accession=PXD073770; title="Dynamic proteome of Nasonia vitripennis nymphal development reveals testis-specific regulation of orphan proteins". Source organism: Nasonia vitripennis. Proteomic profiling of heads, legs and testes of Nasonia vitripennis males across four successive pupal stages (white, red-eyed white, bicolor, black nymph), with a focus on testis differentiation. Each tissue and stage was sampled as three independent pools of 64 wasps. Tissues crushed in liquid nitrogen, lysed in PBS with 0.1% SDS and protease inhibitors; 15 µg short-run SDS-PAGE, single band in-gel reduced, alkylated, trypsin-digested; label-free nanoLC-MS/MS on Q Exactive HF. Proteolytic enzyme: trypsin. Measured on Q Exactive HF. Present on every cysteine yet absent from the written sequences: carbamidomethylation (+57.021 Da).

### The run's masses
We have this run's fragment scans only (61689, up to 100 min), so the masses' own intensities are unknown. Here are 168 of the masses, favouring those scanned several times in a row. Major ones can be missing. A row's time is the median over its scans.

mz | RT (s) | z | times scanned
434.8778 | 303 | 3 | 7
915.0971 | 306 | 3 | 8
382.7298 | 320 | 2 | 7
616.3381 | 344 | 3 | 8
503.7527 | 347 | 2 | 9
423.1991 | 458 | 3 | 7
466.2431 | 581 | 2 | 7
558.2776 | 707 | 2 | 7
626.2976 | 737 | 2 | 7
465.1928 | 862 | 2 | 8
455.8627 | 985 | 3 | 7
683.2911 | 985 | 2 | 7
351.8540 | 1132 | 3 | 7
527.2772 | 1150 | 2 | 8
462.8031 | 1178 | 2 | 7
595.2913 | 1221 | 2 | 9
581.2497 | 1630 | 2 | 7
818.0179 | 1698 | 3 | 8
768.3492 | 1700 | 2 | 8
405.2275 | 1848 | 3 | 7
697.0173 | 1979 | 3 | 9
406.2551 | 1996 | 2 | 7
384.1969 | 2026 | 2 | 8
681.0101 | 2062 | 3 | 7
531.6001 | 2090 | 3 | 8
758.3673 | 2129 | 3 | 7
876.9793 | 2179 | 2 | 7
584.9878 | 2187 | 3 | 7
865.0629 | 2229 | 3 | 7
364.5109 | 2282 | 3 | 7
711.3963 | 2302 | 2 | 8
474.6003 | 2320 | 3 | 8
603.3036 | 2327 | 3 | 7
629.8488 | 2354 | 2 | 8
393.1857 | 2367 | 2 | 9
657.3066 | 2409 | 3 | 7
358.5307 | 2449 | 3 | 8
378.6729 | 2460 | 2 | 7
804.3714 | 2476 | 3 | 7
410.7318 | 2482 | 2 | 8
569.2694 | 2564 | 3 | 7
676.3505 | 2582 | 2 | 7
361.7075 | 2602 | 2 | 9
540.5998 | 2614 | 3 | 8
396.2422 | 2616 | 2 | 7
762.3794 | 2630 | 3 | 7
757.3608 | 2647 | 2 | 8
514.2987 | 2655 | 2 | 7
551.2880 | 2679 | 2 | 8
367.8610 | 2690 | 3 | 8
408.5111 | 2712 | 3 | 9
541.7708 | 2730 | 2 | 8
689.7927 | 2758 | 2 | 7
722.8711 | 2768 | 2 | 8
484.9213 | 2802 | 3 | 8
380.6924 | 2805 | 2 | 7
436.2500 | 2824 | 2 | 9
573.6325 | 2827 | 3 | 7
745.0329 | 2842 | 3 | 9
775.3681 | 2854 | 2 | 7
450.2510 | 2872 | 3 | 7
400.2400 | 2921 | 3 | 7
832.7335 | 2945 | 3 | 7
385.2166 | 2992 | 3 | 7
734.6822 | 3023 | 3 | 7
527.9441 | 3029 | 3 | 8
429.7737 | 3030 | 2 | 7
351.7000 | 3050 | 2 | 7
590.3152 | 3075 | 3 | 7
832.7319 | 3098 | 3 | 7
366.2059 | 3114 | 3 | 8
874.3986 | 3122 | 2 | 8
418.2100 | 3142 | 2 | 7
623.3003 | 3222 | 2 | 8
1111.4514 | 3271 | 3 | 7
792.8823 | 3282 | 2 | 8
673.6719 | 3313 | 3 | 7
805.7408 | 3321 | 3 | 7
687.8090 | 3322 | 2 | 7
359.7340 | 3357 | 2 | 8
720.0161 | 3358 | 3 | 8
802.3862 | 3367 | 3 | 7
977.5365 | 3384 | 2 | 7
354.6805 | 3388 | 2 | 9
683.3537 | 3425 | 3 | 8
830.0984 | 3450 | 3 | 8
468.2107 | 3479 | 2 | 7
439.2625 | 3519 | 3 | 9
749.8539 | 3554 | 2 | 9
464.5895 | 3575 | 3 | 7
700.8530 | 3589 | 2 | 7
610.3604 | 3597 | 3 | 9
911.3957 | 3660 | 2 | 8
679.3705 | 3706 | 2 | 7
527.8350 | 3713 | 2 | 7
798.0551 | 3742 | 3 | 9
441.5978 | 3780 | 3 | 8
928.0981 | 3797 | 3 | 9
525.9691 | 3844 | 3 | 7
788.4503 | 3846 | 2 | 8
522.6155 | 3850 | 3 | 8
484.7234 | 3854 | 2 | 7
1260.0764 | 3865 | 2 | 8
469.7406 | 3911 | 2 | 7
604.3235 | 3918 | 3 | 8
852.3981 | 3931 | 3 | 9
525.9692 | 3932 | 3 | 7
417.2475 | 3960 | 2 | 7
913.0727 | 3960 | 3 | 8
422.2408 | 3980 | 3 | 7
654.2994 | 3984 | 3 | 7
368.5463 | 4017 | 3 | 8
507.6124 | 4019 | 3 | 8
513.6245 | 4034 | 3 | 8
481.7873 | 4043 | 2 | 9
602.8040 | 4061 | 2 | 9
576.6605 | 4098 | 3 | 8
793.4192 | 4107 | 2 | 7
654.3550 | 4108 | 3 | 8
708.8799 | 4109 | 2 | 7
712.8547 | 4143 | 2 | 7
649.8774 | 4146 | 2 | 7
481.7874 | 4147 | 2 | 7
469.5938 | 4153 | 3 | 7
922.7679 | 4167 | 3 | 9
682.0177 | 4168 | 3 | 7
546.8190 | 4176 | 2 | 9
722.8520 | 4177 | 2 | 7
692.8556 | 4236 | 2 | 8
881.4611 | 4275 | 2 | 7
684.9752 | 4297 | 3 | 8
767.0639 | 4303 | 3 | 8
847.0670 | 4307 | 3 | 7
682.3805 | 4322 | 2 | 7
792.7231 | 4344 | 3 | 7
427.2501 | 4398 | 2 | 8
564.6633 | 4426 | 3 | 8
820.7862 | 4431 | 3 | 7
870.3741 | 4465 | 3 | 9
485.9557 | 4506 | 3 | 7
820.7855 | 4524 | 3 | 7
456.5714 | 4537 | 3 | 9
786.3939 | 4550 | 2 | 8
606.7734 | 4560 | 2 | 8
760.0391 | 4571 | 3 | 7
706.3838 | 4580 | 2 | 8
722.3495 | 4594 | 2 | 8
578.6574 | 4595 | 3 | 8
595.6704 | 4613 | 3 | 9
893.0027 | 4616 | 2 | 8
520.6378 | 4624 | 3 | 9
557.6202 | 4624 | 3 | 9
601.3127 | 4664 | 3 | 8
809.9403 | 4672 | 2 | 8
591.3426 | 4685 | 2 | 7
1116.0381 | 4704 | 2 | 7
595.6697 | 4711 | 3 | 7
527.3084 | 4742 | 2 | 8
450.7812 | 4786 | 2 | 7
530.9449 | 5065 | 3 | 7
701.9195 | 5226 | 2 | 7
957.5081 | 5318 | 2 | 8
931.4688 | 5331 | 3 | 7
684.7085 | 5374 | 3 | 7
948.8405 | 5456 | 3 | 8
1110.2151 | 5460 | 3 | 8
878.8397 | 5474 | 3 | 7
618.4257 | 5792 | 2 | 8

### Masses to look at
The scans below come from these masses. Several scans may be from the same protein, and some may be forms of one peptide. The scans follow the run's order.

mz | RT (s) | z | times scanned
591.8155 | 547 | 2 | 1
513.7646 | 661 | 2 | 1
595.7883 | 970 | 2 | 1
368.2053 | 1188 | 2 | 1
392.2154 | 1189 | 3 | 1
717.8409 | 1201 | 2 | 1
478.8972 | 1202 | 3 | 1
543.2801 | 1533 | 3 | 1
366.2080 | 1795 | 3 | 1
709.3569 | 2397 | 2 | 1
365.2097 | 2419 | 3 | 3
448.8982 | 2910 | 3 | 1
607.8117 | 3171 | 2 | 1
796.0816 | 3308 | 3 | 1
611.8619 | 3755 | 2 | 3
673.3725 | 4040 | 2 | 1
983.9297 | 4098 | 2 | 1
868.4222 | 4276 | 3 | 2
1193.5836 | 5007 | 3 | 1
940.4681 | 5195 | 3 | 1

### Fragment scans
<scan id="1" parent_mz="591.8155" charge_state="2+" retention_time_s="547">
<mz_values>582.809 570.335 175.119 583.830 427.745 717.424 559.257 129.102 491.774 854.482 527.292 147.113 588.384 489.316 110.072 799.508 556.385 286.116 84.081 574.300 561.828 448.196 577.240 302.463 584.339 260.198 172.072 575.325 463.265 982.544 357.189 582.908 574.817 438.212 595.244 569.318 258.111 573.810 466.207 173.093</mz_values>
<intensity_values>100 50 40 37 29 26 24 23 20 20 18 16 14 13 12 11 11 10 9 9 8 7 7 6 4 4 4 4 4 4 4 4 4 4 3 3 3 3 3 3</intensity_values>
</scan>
Plausible peptides:
1) EAGAHEVSVKR [0.99]
Explained peaks: 175.119 is y1; 489.316 is y4; 588.384 is y5; 717.424 is y6; 854.482 is y7; 427.745 is y7²⁺; 463.265 is y8²⁺; 982.544 is y9; 491.774 is y9²⁺; 527.292 is y10²⁺; 258.111 is b3; 466.207 is b5; 595.244 is b6; 448.196 is b5-H2O; 577.240 is b6-H2O; 173.093 is a2; 438.212 is a5; 582.809 is p-H2O²⁺; 84.081 is imm. K-NH3; 110.072 is imm. H

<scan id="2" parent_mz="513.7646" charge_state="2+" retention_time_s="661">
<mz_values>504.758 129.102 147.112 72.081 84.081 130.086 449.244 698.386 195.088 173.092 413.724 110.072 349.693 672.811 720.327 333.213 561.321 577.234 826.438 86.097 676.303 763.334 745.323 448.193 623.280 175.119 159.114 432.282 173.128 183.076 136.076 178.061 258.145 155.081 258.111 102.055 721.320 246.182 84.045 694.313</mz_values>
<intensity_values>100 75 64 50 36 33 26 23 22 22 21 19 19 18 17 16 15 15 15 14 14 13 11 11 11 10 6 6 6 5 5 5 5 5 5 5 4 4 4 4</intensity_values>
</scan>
Against scan 1, the neutral mass is about 156.10 Da lighter. Recurring here: scan 1's b3. Shifted by that mass, divided by the ion's charge: that scan's y4 to 333.213 (y3 here), y5 to 432.282 (y4 here), y6 to 561.321 (y5 here), y7 to 698.386 (y6 here), y7²⁺ to 349.693 (y6²⁺ here).
Plausible peptides:
1) EAGAHEVSVK [0.99]
Explained peaks: 147.112 is y1; 246.182 is y2; 333.213 is y3; 432.282 is y4; 561.321 is y5; 698.386 is y6; 349.693 is y6²⁺; 826.438 is y8; 413.724 is y8²⁺; 449.244 is y9²⁺; 258.111 is b3; 694.313 is b7; 129.102 is y1-H2O; 130.086 is y1-NH3; 183.076 is b2-H2O; 448.193 is b5-H2O; 577.234 is b6-H2O; 676.303 is b7-H2O; 763.334 is b8-H2O; 102.055 is a1; 173.092 is a2; 504.758 is p-H2O²⁺; 72.081 is imm. V; 84.045 is imm. E-H2O; 84.081 is imm. K-NH3; 110.072 is imm. H

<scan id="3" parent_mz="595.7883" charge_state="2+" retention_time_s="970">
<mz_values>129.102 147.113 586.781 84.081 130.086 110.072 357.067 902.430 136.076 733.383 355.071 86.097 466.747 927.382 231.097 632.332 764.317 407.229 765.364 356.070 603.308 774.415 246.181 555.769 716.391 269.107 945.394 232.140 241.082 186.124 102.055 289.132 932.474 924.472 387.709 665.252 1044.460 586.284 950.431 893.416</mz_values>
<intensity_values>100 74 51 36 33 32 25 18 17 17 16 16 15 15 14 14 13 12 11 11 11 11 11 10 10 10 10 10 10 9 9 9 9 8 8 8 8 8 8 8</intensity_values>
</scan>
Plausible peptides:
1) EEGTHEVYVK [0.90]
Explained peaks: 147.113 is y1; 246.181 is y2; 774.415 is y6; 387.709 is y6²⁺; 932.474 is y8; 466.747 is y8²⁺; 945.394 is b8; 1044.460 is b9; 129.102 is y1-H2O; 130.086 is y1-NH3; 241.082 is b2-H2O; 665.252 is b6-H2O; 764.317 is b7-H2O; 927.382 is b8-H2O; 102.055 is a1; 231.097 is a2; 586.781 is p-H2O²⁺; 84.081 is imm. K-NH3; 110.072 is imm. H; 136.076 is imm. Y
Likely also present: GGAGGCTAAESVR [z=2] - 632.332 is y6; 733.383 is y7; 893.416 is y8; 950.431 is y9

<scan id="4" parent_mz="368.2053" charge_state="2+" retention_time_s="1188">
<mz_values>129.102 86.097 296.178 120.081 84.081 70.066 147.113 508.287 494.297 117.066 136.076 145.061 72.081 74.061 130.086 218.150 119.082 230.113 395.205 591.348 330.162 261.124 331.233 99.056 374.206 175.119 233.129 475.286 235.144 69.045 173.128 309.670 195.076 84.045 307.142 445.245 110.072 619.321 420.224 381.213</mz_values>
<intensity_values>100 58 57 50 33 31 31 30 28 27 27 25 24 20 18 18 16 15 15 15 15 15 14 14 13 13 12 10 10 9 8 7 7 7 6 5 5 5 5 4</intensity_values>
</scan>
Plausible peptides:
1) GSPYLAK [0.99]
Explained peaks: 147.113 is y1; 218.150 is y2; 331.233 is y3; 494.297 is y4; 591.348 is y5; 296.178 is y5²⁺; 145.061 is b2; 129.102 is y1-H2O; 130.086 is y1-NH3; 117.066 is a2; 233.129 is int(PY-CO); 261.124 is int(PY); 374.206 is int(PYL); 445.245 is int(PYLA); 70.066 is imm. P; 84.081 is imm. K-NH3; 86.097 is imm. L/I; 136.076 is imm. Y

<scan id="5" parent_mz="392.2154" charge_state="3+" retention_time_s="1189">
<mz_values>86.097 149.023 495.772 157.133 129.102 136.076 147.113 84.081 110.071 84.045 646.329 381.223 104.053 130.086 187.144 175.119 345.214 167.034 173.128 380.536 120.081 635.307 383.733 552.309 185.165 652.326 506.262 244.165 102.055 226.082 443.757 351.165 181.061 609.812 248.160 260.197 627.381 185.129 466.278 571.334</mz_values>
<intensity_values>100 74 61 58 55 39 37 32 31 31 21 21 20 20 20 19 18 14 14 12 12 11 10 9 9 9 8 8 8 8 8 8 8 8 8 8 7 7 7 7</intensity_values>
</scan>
Plausible peptides:
1) ENGIHNIHIK [0.90]
Explained peaks: 147.113 is y1; 260.197 is y2; 381.223 is y6²⁺; 466.278 is y8²⁺; 129.102 is y1-H2O; 130.086 is y1-NH3; 226.082 is b2-H2O; 506.262 is b9-NH3²⁺; 102.055 is a1; 84.045 is imm. E-H2O; 84.081 is imm. K-NH3; 86.097 is imm. L/I; 110.071 is imm. H

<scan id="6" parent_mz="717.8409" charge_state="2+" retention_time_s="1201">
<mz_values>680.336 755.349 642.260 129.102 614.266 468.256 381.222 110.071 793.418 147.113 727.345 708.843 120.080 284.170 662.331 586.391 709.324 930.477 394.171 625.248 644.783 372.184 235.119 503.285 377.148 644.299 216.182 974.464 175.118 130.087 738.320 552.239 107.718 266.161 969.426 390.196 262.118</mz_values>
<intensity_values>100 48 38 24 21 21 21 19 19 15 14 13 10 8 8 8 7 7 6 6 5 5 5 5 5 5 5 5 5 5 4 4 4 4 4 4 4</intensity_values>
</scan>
Plausible peptides:
1) FNDQHIPDSPHK [0.99]
Explained peaks: 147.113 is y1; 284.170 is y2; 381.222 is y3; 468.256 is y4; 680.336 is y6; 793.418 is y7; 930.477 is y8; 644.299 is y11²⁺; 262.118 is b2; 377.148 is b3; 642.260 is b5; 755.349 is b6; 644.783 is b11²⁺; 129.102 is y1-H2O; 130.087 is y1-NH3; 266.161 is y2-H2O; 662.331 is y6-H2O; 738.320 is b6-NH3; 614.266 is a5; 727.345 is a6; 708.843 is p-H2O²⁺; 709.324 is p-NH3²⁺; 235.119 is int(PH); 110.071 is imm. H; 120.080 is imm. F

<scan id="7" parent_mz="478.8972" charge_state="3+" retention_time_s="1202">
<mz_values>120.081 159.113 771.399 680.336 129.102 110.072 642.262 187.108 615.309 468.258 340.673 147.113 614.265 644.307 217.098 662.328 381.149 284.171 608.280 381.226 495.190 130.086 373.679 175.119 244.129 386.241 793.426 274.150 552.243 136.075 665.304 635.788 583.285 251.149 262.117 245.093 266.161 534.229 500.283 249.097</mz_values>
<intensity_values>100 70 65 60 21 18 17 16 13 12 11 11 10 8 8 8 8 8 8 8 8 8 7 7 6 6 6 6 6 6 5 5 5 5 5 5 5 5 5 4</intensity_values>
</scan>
Same neutral mass as scan 6, at another charge and at about the same time. Recurring here: that scan's b5, y1, y2, y3, y4, y6, y7 and y11²⁺.
Plausible peptides:
1) FNDQHIPDSPHK [0.99]
Explained peaks: 147.113 is y1; 284.171 is y2; 381.226 is y3; 468.258 is y4; 583.285 is y5; 680.336 is y6; 340.673 is y6²⁺; 793.426 is y7; 644.307 is y11²⁺; 262.117 is b2; 642.262 is b5; 129.102 is y1-H2O; 130.086 is y1-NH3; 266.161 is y2-H2O; 662.328 is y6-H2O; 245.093 is b2-NH3; 635.788 is b11-H2O²⁺; 614.265 is a5; 251.149 is int(HI); 381.149 is int(DQH); 534.229 is int(PDSPH); 110.072 is imm. H; 120.081 is imm. F
Likely also present: SVGVDNPAAK [z=2] - 187.108 is b2; 244.129 is b3; 386.241 is y4; 500.283 is y5; 615.309 is y6; 771.399 is y8

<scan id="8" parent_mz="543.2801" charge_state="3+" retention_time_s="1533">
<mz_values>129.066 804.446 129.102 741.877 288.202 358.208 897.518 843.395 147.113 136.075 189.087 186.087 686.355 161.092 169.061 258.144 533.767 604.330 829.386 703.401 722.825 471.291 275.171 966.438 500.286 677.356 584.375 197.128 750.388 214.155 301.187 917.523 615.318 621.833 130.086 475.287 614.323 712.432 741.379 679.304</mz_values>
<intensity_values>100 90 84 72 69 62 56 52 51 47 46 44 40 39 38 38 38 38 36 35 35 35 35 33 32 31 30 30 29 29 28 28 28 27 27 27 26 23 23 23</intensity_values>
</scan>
Plausible peptides:
1) GAQETSHITVETVQK [0.99]
Explained peaks: 147.113 is y1; 275.171 is y2; 475.287 is y4; 604.330 is y5; 703.401 is y6; 804.446 is y7; 917.523 is y8; 621.833 is y11²⁺; 686.355 is y12²⁺; 750.388 is y13²⁺; 129.066 is b2; 129.102 is y1-H2O; 130.086 is y1-NH3; 258.144 is y2-NH3; 677.356 is y12-H2O²⁺; 741.877 is y13-NH3²⁺
Likely also present: TSGQQILGPGK [z=2] - 189.087 is b2; 301.187 is y3; 358.208 is y4; 471.291 is y5; 584.375 is y6; 712.432 is y7; 897.518 is y9

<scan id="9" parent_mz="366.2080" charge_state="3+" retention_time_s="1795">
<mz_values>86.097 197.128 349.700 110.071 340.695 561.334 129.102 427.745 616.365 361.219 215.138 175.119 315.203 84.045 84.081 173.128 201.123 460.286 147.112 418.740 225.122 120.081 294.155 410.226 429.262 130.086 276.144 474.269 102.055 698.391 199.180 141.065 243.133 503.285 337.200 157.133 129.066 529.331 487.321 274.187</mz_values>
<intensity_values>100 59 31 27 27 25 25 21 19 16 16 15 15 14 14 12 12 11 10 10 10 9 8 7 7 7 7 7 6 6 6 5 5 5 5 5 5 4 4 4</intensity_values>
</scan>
Plausible peptides:
1) ELGVHTVSVR [0.99]
Explained peaks: 175.119 is y1; 274.187 is y2; 361.219 is y3; 460.286 is y4; 561.334 is y5; 698.391 is y6; 349.700 is y6²⁺; 427.745 is y8²⁺; 243.133 is b2; 340.695 is y6-H2O²⁺; 418.740 is y8-H2O²⁺; 225.122 is b2-H2O; 102.055 is a1; 215.138 is a2; 173.128 is int(TV-CO); 201.123 is int(TV); 294.155 is int(GVH); 84.045 is imm. E-H2O; 86.097 is imm. L/I; 110.071 is imm. H

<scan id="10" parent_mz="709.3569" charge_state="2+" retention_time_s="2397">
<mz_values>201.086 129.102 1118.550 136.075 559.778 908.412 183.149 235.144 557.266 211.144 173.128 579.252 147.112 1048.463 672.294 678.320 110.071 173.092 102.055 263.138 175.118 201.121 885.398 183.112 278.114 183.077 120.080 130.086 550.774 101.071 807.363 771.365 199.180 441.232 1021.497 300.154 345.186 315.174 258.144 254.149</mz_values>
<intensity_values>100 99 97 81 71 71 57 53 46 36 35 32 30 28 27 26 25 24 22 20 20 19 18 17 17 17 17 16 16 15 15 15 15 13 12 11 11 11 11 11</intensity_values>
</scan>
Plausible peptides:
1) EAVPITEVGSQCK [0.99]
Explained peaks: 147.112 is y1; 579.252 is y5; 678.320 is y6; 807.363 is y7; 908.412 is y8; 1021.497 is y9; 1118.550 is y10; 559.778 is y10²⁺; 201.086 is b2; 300.154 is b3; 129.102 is y1-H2O; 130.086 is y1-NH3; 550.774 is y10-H2O²⁺; 183.077 is b2-H2O; 102.055 is a1; 173.092 is a2; 183.149 is int(PI-CO); 211.144 is int(PI); 441.232 is int(PITE); 101.071 is imm. Q

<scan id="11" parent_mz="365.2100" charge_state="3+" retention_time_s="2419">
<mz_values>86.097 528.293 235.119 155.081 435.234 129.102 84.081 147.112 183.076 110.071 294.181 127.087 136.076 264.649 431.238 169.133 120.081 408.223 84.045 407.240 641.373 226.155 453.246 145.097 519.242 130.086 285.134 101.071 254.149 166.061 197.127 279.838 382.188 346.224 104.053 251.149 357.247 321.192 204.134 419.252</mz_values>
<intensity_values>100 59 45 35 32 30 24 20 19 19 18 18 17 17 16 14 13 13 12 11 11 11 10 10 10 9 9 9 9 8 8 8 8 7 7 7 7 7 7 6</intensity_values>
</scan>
Plausible peptides:
1) QAGPVLPHFK [0.99]
Explained peaks: 147.112 is y1; 294.181 is y2; 431.238 is y3; 528.293 is y4; 264.649 is y4²⁺; 641.373 is y5; 321.192 is y5²⁺; 419.252 is y7²⁺; 279.838 is y7³⁺; 453.246 is b5; 129.102 is y1-H2O; 130.086 is y1-NH3; 183.076 is b2-NH3; 435.234 is b5-H2O; 101.071 is a1; 127.087 is int(GP-CO); 155.081 is int(GP); 169.133 is int(PV-CO); 197.127 is int(PV); 235.119 is int(PH); 254.149 is int(GPV); 285.134 is int(HF); 382.188 is int(PHF); 84.045 is imm. Q-NH3; 84.081 is imm. K-NH3; 86.097 is imm. L/I; 110.071 is imm. H; 120.081 is imm. F

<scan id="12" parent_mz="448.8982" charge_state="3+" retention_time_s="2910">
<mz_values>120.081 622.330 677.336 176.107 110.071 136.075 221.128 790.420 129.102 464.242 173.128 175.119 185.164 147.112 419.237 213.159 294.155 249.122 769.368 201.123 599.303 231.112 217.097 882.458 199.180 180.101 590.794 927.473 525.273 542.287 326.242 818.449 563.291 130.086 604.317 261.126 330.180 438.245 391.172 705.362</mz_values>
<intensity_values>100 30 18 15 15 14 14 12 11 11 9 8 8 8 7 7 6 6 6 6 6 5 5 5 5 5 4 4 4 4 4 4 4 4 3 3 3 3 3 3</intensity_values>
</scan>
Plausible peptides:
1) FNGVHINGSPFR [0.99]
Explained peaks: 175.119 is y1; 419.237 is y3; 563.291 is y5; 677.336 is y6; 790.420 is y7; 927.473 is y8; 464.242 is y8²⁺; 542.287 is y10²⁺; 599.303 is y11²⁺; 590.794 is y11-NH3²⁺; 294.155 is int(GVH); 110.071 is imm. H; 120.081 is imm. F
Likely also present: FTVLLM(ox)PSGPHK [z=3] - 147.112 is y1; 249.122 is b2; 438.245 is y4; 525.273 is y5; 622.330 is y6; 769.368 is y7; 818.449 is b7

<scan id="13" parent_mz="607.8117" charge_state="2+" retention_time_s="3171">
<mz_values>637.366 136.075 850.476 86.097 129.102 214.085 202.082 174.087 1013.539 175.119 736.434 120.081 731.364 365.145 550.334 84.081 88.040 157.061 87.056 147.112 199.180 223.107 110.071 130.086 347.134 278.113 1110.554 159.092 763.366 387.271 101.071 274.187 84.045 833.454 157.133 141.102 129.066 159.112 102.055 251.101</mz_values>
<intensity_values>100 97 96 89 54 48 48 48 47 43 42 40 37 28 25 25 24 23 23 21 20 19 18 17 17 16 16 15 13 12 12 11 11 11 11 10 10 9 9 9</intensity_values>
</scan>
Plausible peptides:
1) NSYNVSYLVR [0.99]
Explained peaks: 175.119 is y1; 274.187 is y2; 387.271 is y3; 550.334 is y4; 637.366 is y5; 736.434 is y6; 850.476 is y7; 1013.539 is y8; 202.082 is b2; 365.145 is b3; 833.454 is y7-NH3; 347.134 is b3-H2O; 87.056 is a1; 174.087 is a2; 223.107 is int(SY-CO); 251.101 is int(SY); 278.113 is int(YN); 86.097 is imm. L/I; 136.075 is imm. Y

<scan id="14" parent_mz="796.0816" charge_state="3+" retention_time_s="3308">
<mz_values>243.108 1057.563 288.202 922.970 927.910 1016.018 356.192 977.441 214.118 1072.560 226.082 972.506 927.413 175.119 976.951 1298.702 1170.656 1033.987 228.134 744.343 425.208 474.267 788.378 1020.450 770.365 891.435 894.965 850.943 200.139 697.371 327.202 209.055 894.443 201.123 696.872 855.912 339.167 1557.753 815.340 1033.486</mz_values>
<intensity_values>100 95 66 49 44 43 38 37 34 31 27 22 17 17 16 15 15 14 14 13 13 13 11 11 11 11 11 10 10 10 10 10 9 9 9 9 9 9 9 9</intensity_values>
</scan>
Plausible peptides:
1) NQISVGSSSEVQLPGKVSDADIR [0.99]
Explained peaks: 175.119 is y1; 288.202 is y2; 474.267 is y4; 1057.563 is y10; 1170.656 is y11; 1298.702 is y12; 850.943 is y16²⁺; 922.970 is y18²⁺; 972.506 is y19²⁺; 1016.018 is y20²⁺; 1072.560 is y21²⁺; 243.108 is b2; 356.192 is b3; 226.082 is b2-NH3; 339.167 is b3-NH3; 425.208 is b4-H2O; 200.139 is int(VQ-CO); 201.123 is int(IS); 228.134 is int(VQ)

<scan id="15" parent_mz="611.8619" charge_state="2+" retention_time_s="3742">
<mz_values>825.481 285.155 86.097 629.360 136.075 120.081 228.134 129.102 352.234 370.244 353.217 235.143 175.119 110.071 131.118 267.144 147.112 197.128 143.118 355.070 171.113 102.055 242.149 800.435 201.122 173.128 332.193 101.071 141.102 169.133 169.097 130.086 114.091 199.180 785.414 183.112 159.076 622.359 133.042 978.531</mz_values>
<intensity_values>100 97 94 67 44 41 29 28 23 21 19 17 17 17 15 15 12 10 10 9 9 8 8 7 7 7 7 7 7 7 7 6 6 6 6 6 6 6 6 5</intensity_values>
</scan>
Plausible peptides:
1) LNGIPVPSIGAGK [0.99]
Explained peaks: 147.112 is y1; 332.193 is y4; 629.360 is y7; 825.481 is y9; 228.134 is b2; 285.155 is b3; 129.102 is y1-H2O; 130.086 is y1-NH3; 267.144 is b3-H2O; 143.118 is int(GI-CO); 169.133 is int(PV-CO); 171.113 is int(GI); 173.128 is int(SI-CO); 183.112 is int(SI-H2O); 197.128 is int(PV); 201.122 is int(SI); 242.149 is int(IGA); 86.097 is imm. L/I

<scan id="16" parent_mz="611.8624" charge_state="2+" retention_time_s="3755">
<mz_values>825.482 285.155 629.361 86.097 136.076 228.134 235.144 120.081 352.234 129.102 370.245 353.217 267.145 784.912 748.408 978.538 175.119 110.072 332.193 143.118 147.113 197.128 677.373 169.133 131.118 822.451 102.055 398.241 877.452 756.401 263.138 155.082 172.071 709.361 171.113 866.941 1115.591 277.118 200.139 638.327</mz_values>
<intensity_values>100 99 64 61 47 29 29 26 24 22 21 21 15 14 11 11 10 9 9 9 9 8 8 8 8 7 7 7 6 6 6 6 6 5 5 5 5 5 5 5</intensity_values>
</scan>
Same precursor as scan 15 and at about the same time. Recurring here: scan 15's b2, b3, y1, y4, y7 and y9.
Plausible peptides:
1) LNGIPVPSIGAGK [0.99]
Explained peaks: 147.113 is y1; 332.193 is y4; 629.361 is y7; 825.482 is y9; 228.134 is b2; 285.155 is b3; 398.241 is b4; 129.102 is y1-H2O; 267.145 is b3-H2O; 200.139 is a2; 370.245 is a4; 143.118 is int(GI-CO); 169.133 is int(PV-CO); 171.113 is int(GI); 172.071 is int(NG); 197.128 is int(PV); 86.097 is imm. L/I

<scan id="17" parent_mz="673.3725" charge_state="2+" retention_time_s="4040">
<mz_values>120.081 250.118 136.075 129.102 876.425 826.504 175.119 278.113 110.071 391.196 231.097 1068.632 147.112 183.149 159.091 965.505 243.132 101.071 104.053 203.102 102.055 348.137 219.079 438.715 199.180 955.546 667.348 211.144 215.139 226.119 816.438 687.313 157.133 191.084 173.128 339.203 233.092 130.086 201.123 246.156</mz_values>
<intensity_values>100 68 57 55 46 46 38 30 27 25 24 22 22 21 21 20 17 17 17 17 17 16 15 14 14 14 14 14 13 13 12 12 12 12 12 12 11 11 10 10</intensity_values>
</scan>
Plausible peptides:
1) NYLEPQLVLEK [0.90]
Explained peaks: 147.112 is y1; 826.504 is y7; 955.546 is y8; 1068.632 is y9; 278.113 is b2; 391.196 is b3; 129.102 is y1-H2O; 130.086 is y1-NH3; 250.118 is a2; 339.203 is int(PQL); 101.071 is imm. Q; 102.055 is imm. E; 136.075 is imm. Y

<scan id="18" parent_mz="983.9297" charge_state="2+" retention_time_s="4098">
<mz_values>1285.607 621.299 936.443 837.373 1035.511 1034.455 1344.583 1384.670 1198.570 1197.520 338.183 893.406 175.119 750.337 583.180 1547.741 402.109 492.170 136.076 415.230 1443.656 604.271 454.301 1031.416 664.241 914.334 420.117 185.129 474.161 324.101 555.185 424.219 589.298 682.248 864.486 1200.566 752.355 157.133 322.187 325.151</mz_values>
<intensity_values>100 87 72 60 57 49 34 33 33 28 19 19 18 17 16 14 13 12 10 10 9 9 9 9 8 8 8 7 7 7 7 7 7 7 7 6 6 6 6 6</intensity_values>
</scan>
Plausible peptides:
1) DGSCYVSYVVSEPGEYR [0.99]
Explained peaks: 175.119 is y1; 338.183 is y2; 621.299 is y5; 750.337 is y6; 837.373 is y7; 936.443 is y8; 1035.511 is y9; 1198.570 is y10; 1285.607 is y11; 1384.670 is y12; 1547.741 is y13; 420.117 is b4; 583.180 is b5; 682.248 is b6; 1031.416 is b9; 604.271 is y5-NH3; 402.109 is b4-H2O; 664.241 is b6-H2O; 914.334 is b8-H2O; 555.185 is a5; 324.101 is int(CY); 136.076 is imm. Y

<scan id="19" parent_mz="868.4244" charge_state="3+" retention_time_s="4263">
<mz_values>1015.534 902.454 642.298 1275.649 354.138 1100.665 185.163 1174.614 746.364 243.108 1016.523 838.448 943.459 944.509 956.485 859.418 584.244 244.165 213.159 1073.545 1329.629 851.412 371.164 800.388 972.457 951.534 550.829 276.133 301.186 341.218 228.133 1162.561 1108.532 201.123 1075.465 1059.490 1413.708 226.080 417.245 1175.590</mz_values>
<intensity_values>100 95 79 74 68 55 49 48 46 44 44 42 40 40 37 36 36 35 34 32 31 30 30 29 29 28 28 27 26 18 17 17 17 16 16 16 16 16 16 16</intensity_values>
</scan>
Plausible peptides:
1) QNQFTVNASEAGNNILFIGM(ox)HGPK [0.90]
Explained peaks: 244.165 is y2; 301.186 is y3; 642.298 is y6; 902.454 is y8; 1015.534 is y9; 943.459 is y18²⁺; 243.108 is b2; 371.164 is b3; 838.448 is y8-CH4SO; 951.534 is y9-CH4SO; 1108.532 is y21-NH3²⁺; 226.080 is b2-NH3; 354.138 is b3-NH3; 972.457 is b9-H2O; 201.123 is int(TV); 228.133 is int(NI); 276.133 is int(QF); 341.218 is int(NIL)

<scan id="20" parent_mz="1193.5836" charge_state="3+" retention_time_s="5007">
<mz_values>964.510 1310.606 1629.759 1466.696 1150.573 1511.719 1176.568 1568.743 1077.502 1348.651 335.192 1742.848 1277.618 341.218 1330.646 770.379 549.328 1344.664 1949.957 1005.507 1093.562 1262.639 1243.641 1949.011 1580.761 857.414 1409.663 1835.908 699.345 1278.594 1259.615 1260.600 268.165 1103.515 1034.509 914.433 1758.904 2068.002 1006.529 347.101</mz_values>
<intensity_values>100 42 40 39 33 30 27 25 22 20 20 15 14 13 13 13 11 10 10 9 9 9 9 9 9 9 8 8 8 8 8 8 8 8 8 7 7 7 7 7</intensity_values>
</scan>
Plausible peptides:
1) FHVDSLASGYVTAYGPGLIYGVCGEPGNFTISTK picked at isotope +1 [0.99]
Explained peaks: 335.192 is y3; 549.328 is y5; 964.510 is y9; 1093.562 is y10; 1150.573 is y11; 1310.606 is y12; 1409.663 is y13; 1466.696 is y14; 1629.759 is y15; 1742.848 is y16; 1005.507 is y19²⁺; 699.345 is b6; 770.379 is b7; 857.414 is b8; 914.433 is b9; 1077.502 is b10; 1176.568 is b11; 1277.618 is b12; 1348.651 is b13; 1511.719 is b14; 1568.743 is b15; 1835.908 is b18; 1259.615 is b12-H2O; 1330.646 is b13-H2O; 268.165 is int(PGL); 347.101 is int(CGE)

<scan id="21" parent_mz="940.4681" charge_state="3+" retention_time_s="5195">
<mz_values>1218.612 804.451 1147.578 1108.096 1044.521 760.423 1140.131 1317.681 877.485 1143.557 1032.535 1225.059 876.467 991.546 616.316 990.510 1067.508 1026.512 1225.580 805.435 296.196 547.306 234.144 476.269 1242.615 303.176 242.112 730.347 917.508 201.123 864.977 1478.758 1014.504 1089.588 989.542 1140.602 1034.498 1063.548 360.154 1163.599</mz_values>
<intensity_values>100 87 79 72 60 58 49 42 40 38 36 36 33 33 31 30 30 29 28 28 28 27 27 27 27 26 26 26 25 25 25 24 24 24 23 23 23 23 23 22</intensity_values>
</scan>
Plausible peptides:
1) TNKLNTVNEEVMEVADDIGSIALESK [0.90]
Explained peaks: 234.144 is y2; 476.269 is y4; 547.306 is y5; 1147.578 is y11; 1218.612 is y12; 1317.681 is y13; 1143.557 is b10; 1242.615 is b11; 360.154 is int(EVM)

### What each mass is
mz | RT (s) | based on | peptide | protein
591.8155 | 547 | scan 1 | EAGAHEVSVKR | Calponin-homology (CH) domain-containing protein (A0A7M7QGZ6)
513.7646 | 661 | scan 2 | EAGAHEVSVK | Calponin-homology (CH) domain-containing protein (A0A7M7QGZ6)
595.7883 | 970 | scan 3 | EEGTHEVYVK | Calponin-homology (CH) domain-containing protein (A0A7M7QGZ6)
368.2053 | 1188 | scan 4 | GSPYLAK | Calponin-homology (CH) domain-containing protein (A0A7M7QGZ6)
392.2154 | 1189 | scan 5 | ENGIHNIHIK | Calponin-homology (CH) domain-containing protein (A0A7M7QGZ6)
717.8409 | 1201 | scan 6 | FNDQHIPDSPHK | Calponin-homology (CH) domain-containing protein (A0A7M7QGZ6)
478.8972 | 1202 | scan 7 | FNDQHIPDSPHK | Calponin-homology (CH) domain-containing protein (A0A7M7QGZ6)
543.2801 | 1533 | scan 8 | GAQETSHITVETVQK | Calponin-homology (CH) domain-containing protein (A0A7M7QGZ6)
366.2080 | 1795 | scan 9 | ELGVHTVSVR | Calponin-homology (CH) domain-containing protein (A0A7M7QGZ6)
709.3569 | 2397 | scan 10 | EAVPITEVGSQCK | Calponin-homology (CH) domain-containing protein (A0A7M7QGZ6)
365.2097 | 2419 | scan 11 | QAGPVLPHFK | Calponin-homology (CH) domain-containing protein (A0A7M7QGZ6)
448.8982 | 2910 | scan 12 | FNGVHINGSPFR | Calponin-homology (CH) domain-containing protein (A0A7M7QGZ6)
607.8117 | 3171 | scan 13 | NSYNVSYLVR | Calponin-homology (CH) domain-containing protein (A0A7M7QGZ6)
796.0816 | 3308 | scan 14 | NQISVGSSSEVQLPGKVSDADIR | Calponin-homology (CH) domain-containing protein (A0A7M7QGZ6)
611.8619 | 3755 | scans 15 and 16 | LNGIPVPSIGAGK | Calponin-homology (CH) domain-containing protein (A0A7M7QGZ6)
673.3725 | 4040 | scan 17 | NYLEPQLVLEK | Periodic tryptophan protein 1 homolog (A0A7M7G175)
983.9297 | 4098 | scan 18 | DGSCYVSYVVSEPGEYR | Calponin-homology (CH) domain-containing protein (A0A7M7QGZ6)
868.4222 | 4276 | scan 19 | QNQFTVNASEAGNNILFIGM(ox)HGPK | Calponin-homology (CH) domain-containing protein (A0A7M7QGZ6)
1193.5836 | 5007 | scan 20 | FHVDSLASGYVTAYGPGLIYGVCGEPGNFTISTK picked at isotope +1 | Calponin-homology (CH) domain-containing protein (A0A7M7QGZ6)
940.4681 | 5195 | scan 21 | TNKLNTVNEEVMEVADDIGSIALESK | Periodic tryptophan protein 1 homolog (A0A7M7G175)

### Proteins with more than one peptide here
- Scans 1, 2, 3, 4, 5, 6, 7, 8, 9, 10, 11, 12, 13, 14, 15, 16, 18, 19 and 20: 17 peptides of Calponin-homology (CH) domain-containing protein (A0A7M7QGZ6). These scans cover residues 1574-1586, 1619-1628, 1641-1674, 1728-1734, 1743-1765, 1799-1809, 1935-1947, 1992-2001, 2076-2092, 2097-2108, 2182-2203, 2308-2322, 2328-2337, 2358-2381 and 2395-2404 of its 2429 residues.
- Scans 17 and 21: 2 peptides of Periodic tryptophan protein 1 homolog (100114956, A0A7M7G175). These scans cover residues 399-409 and 472-497 of its 515 residues.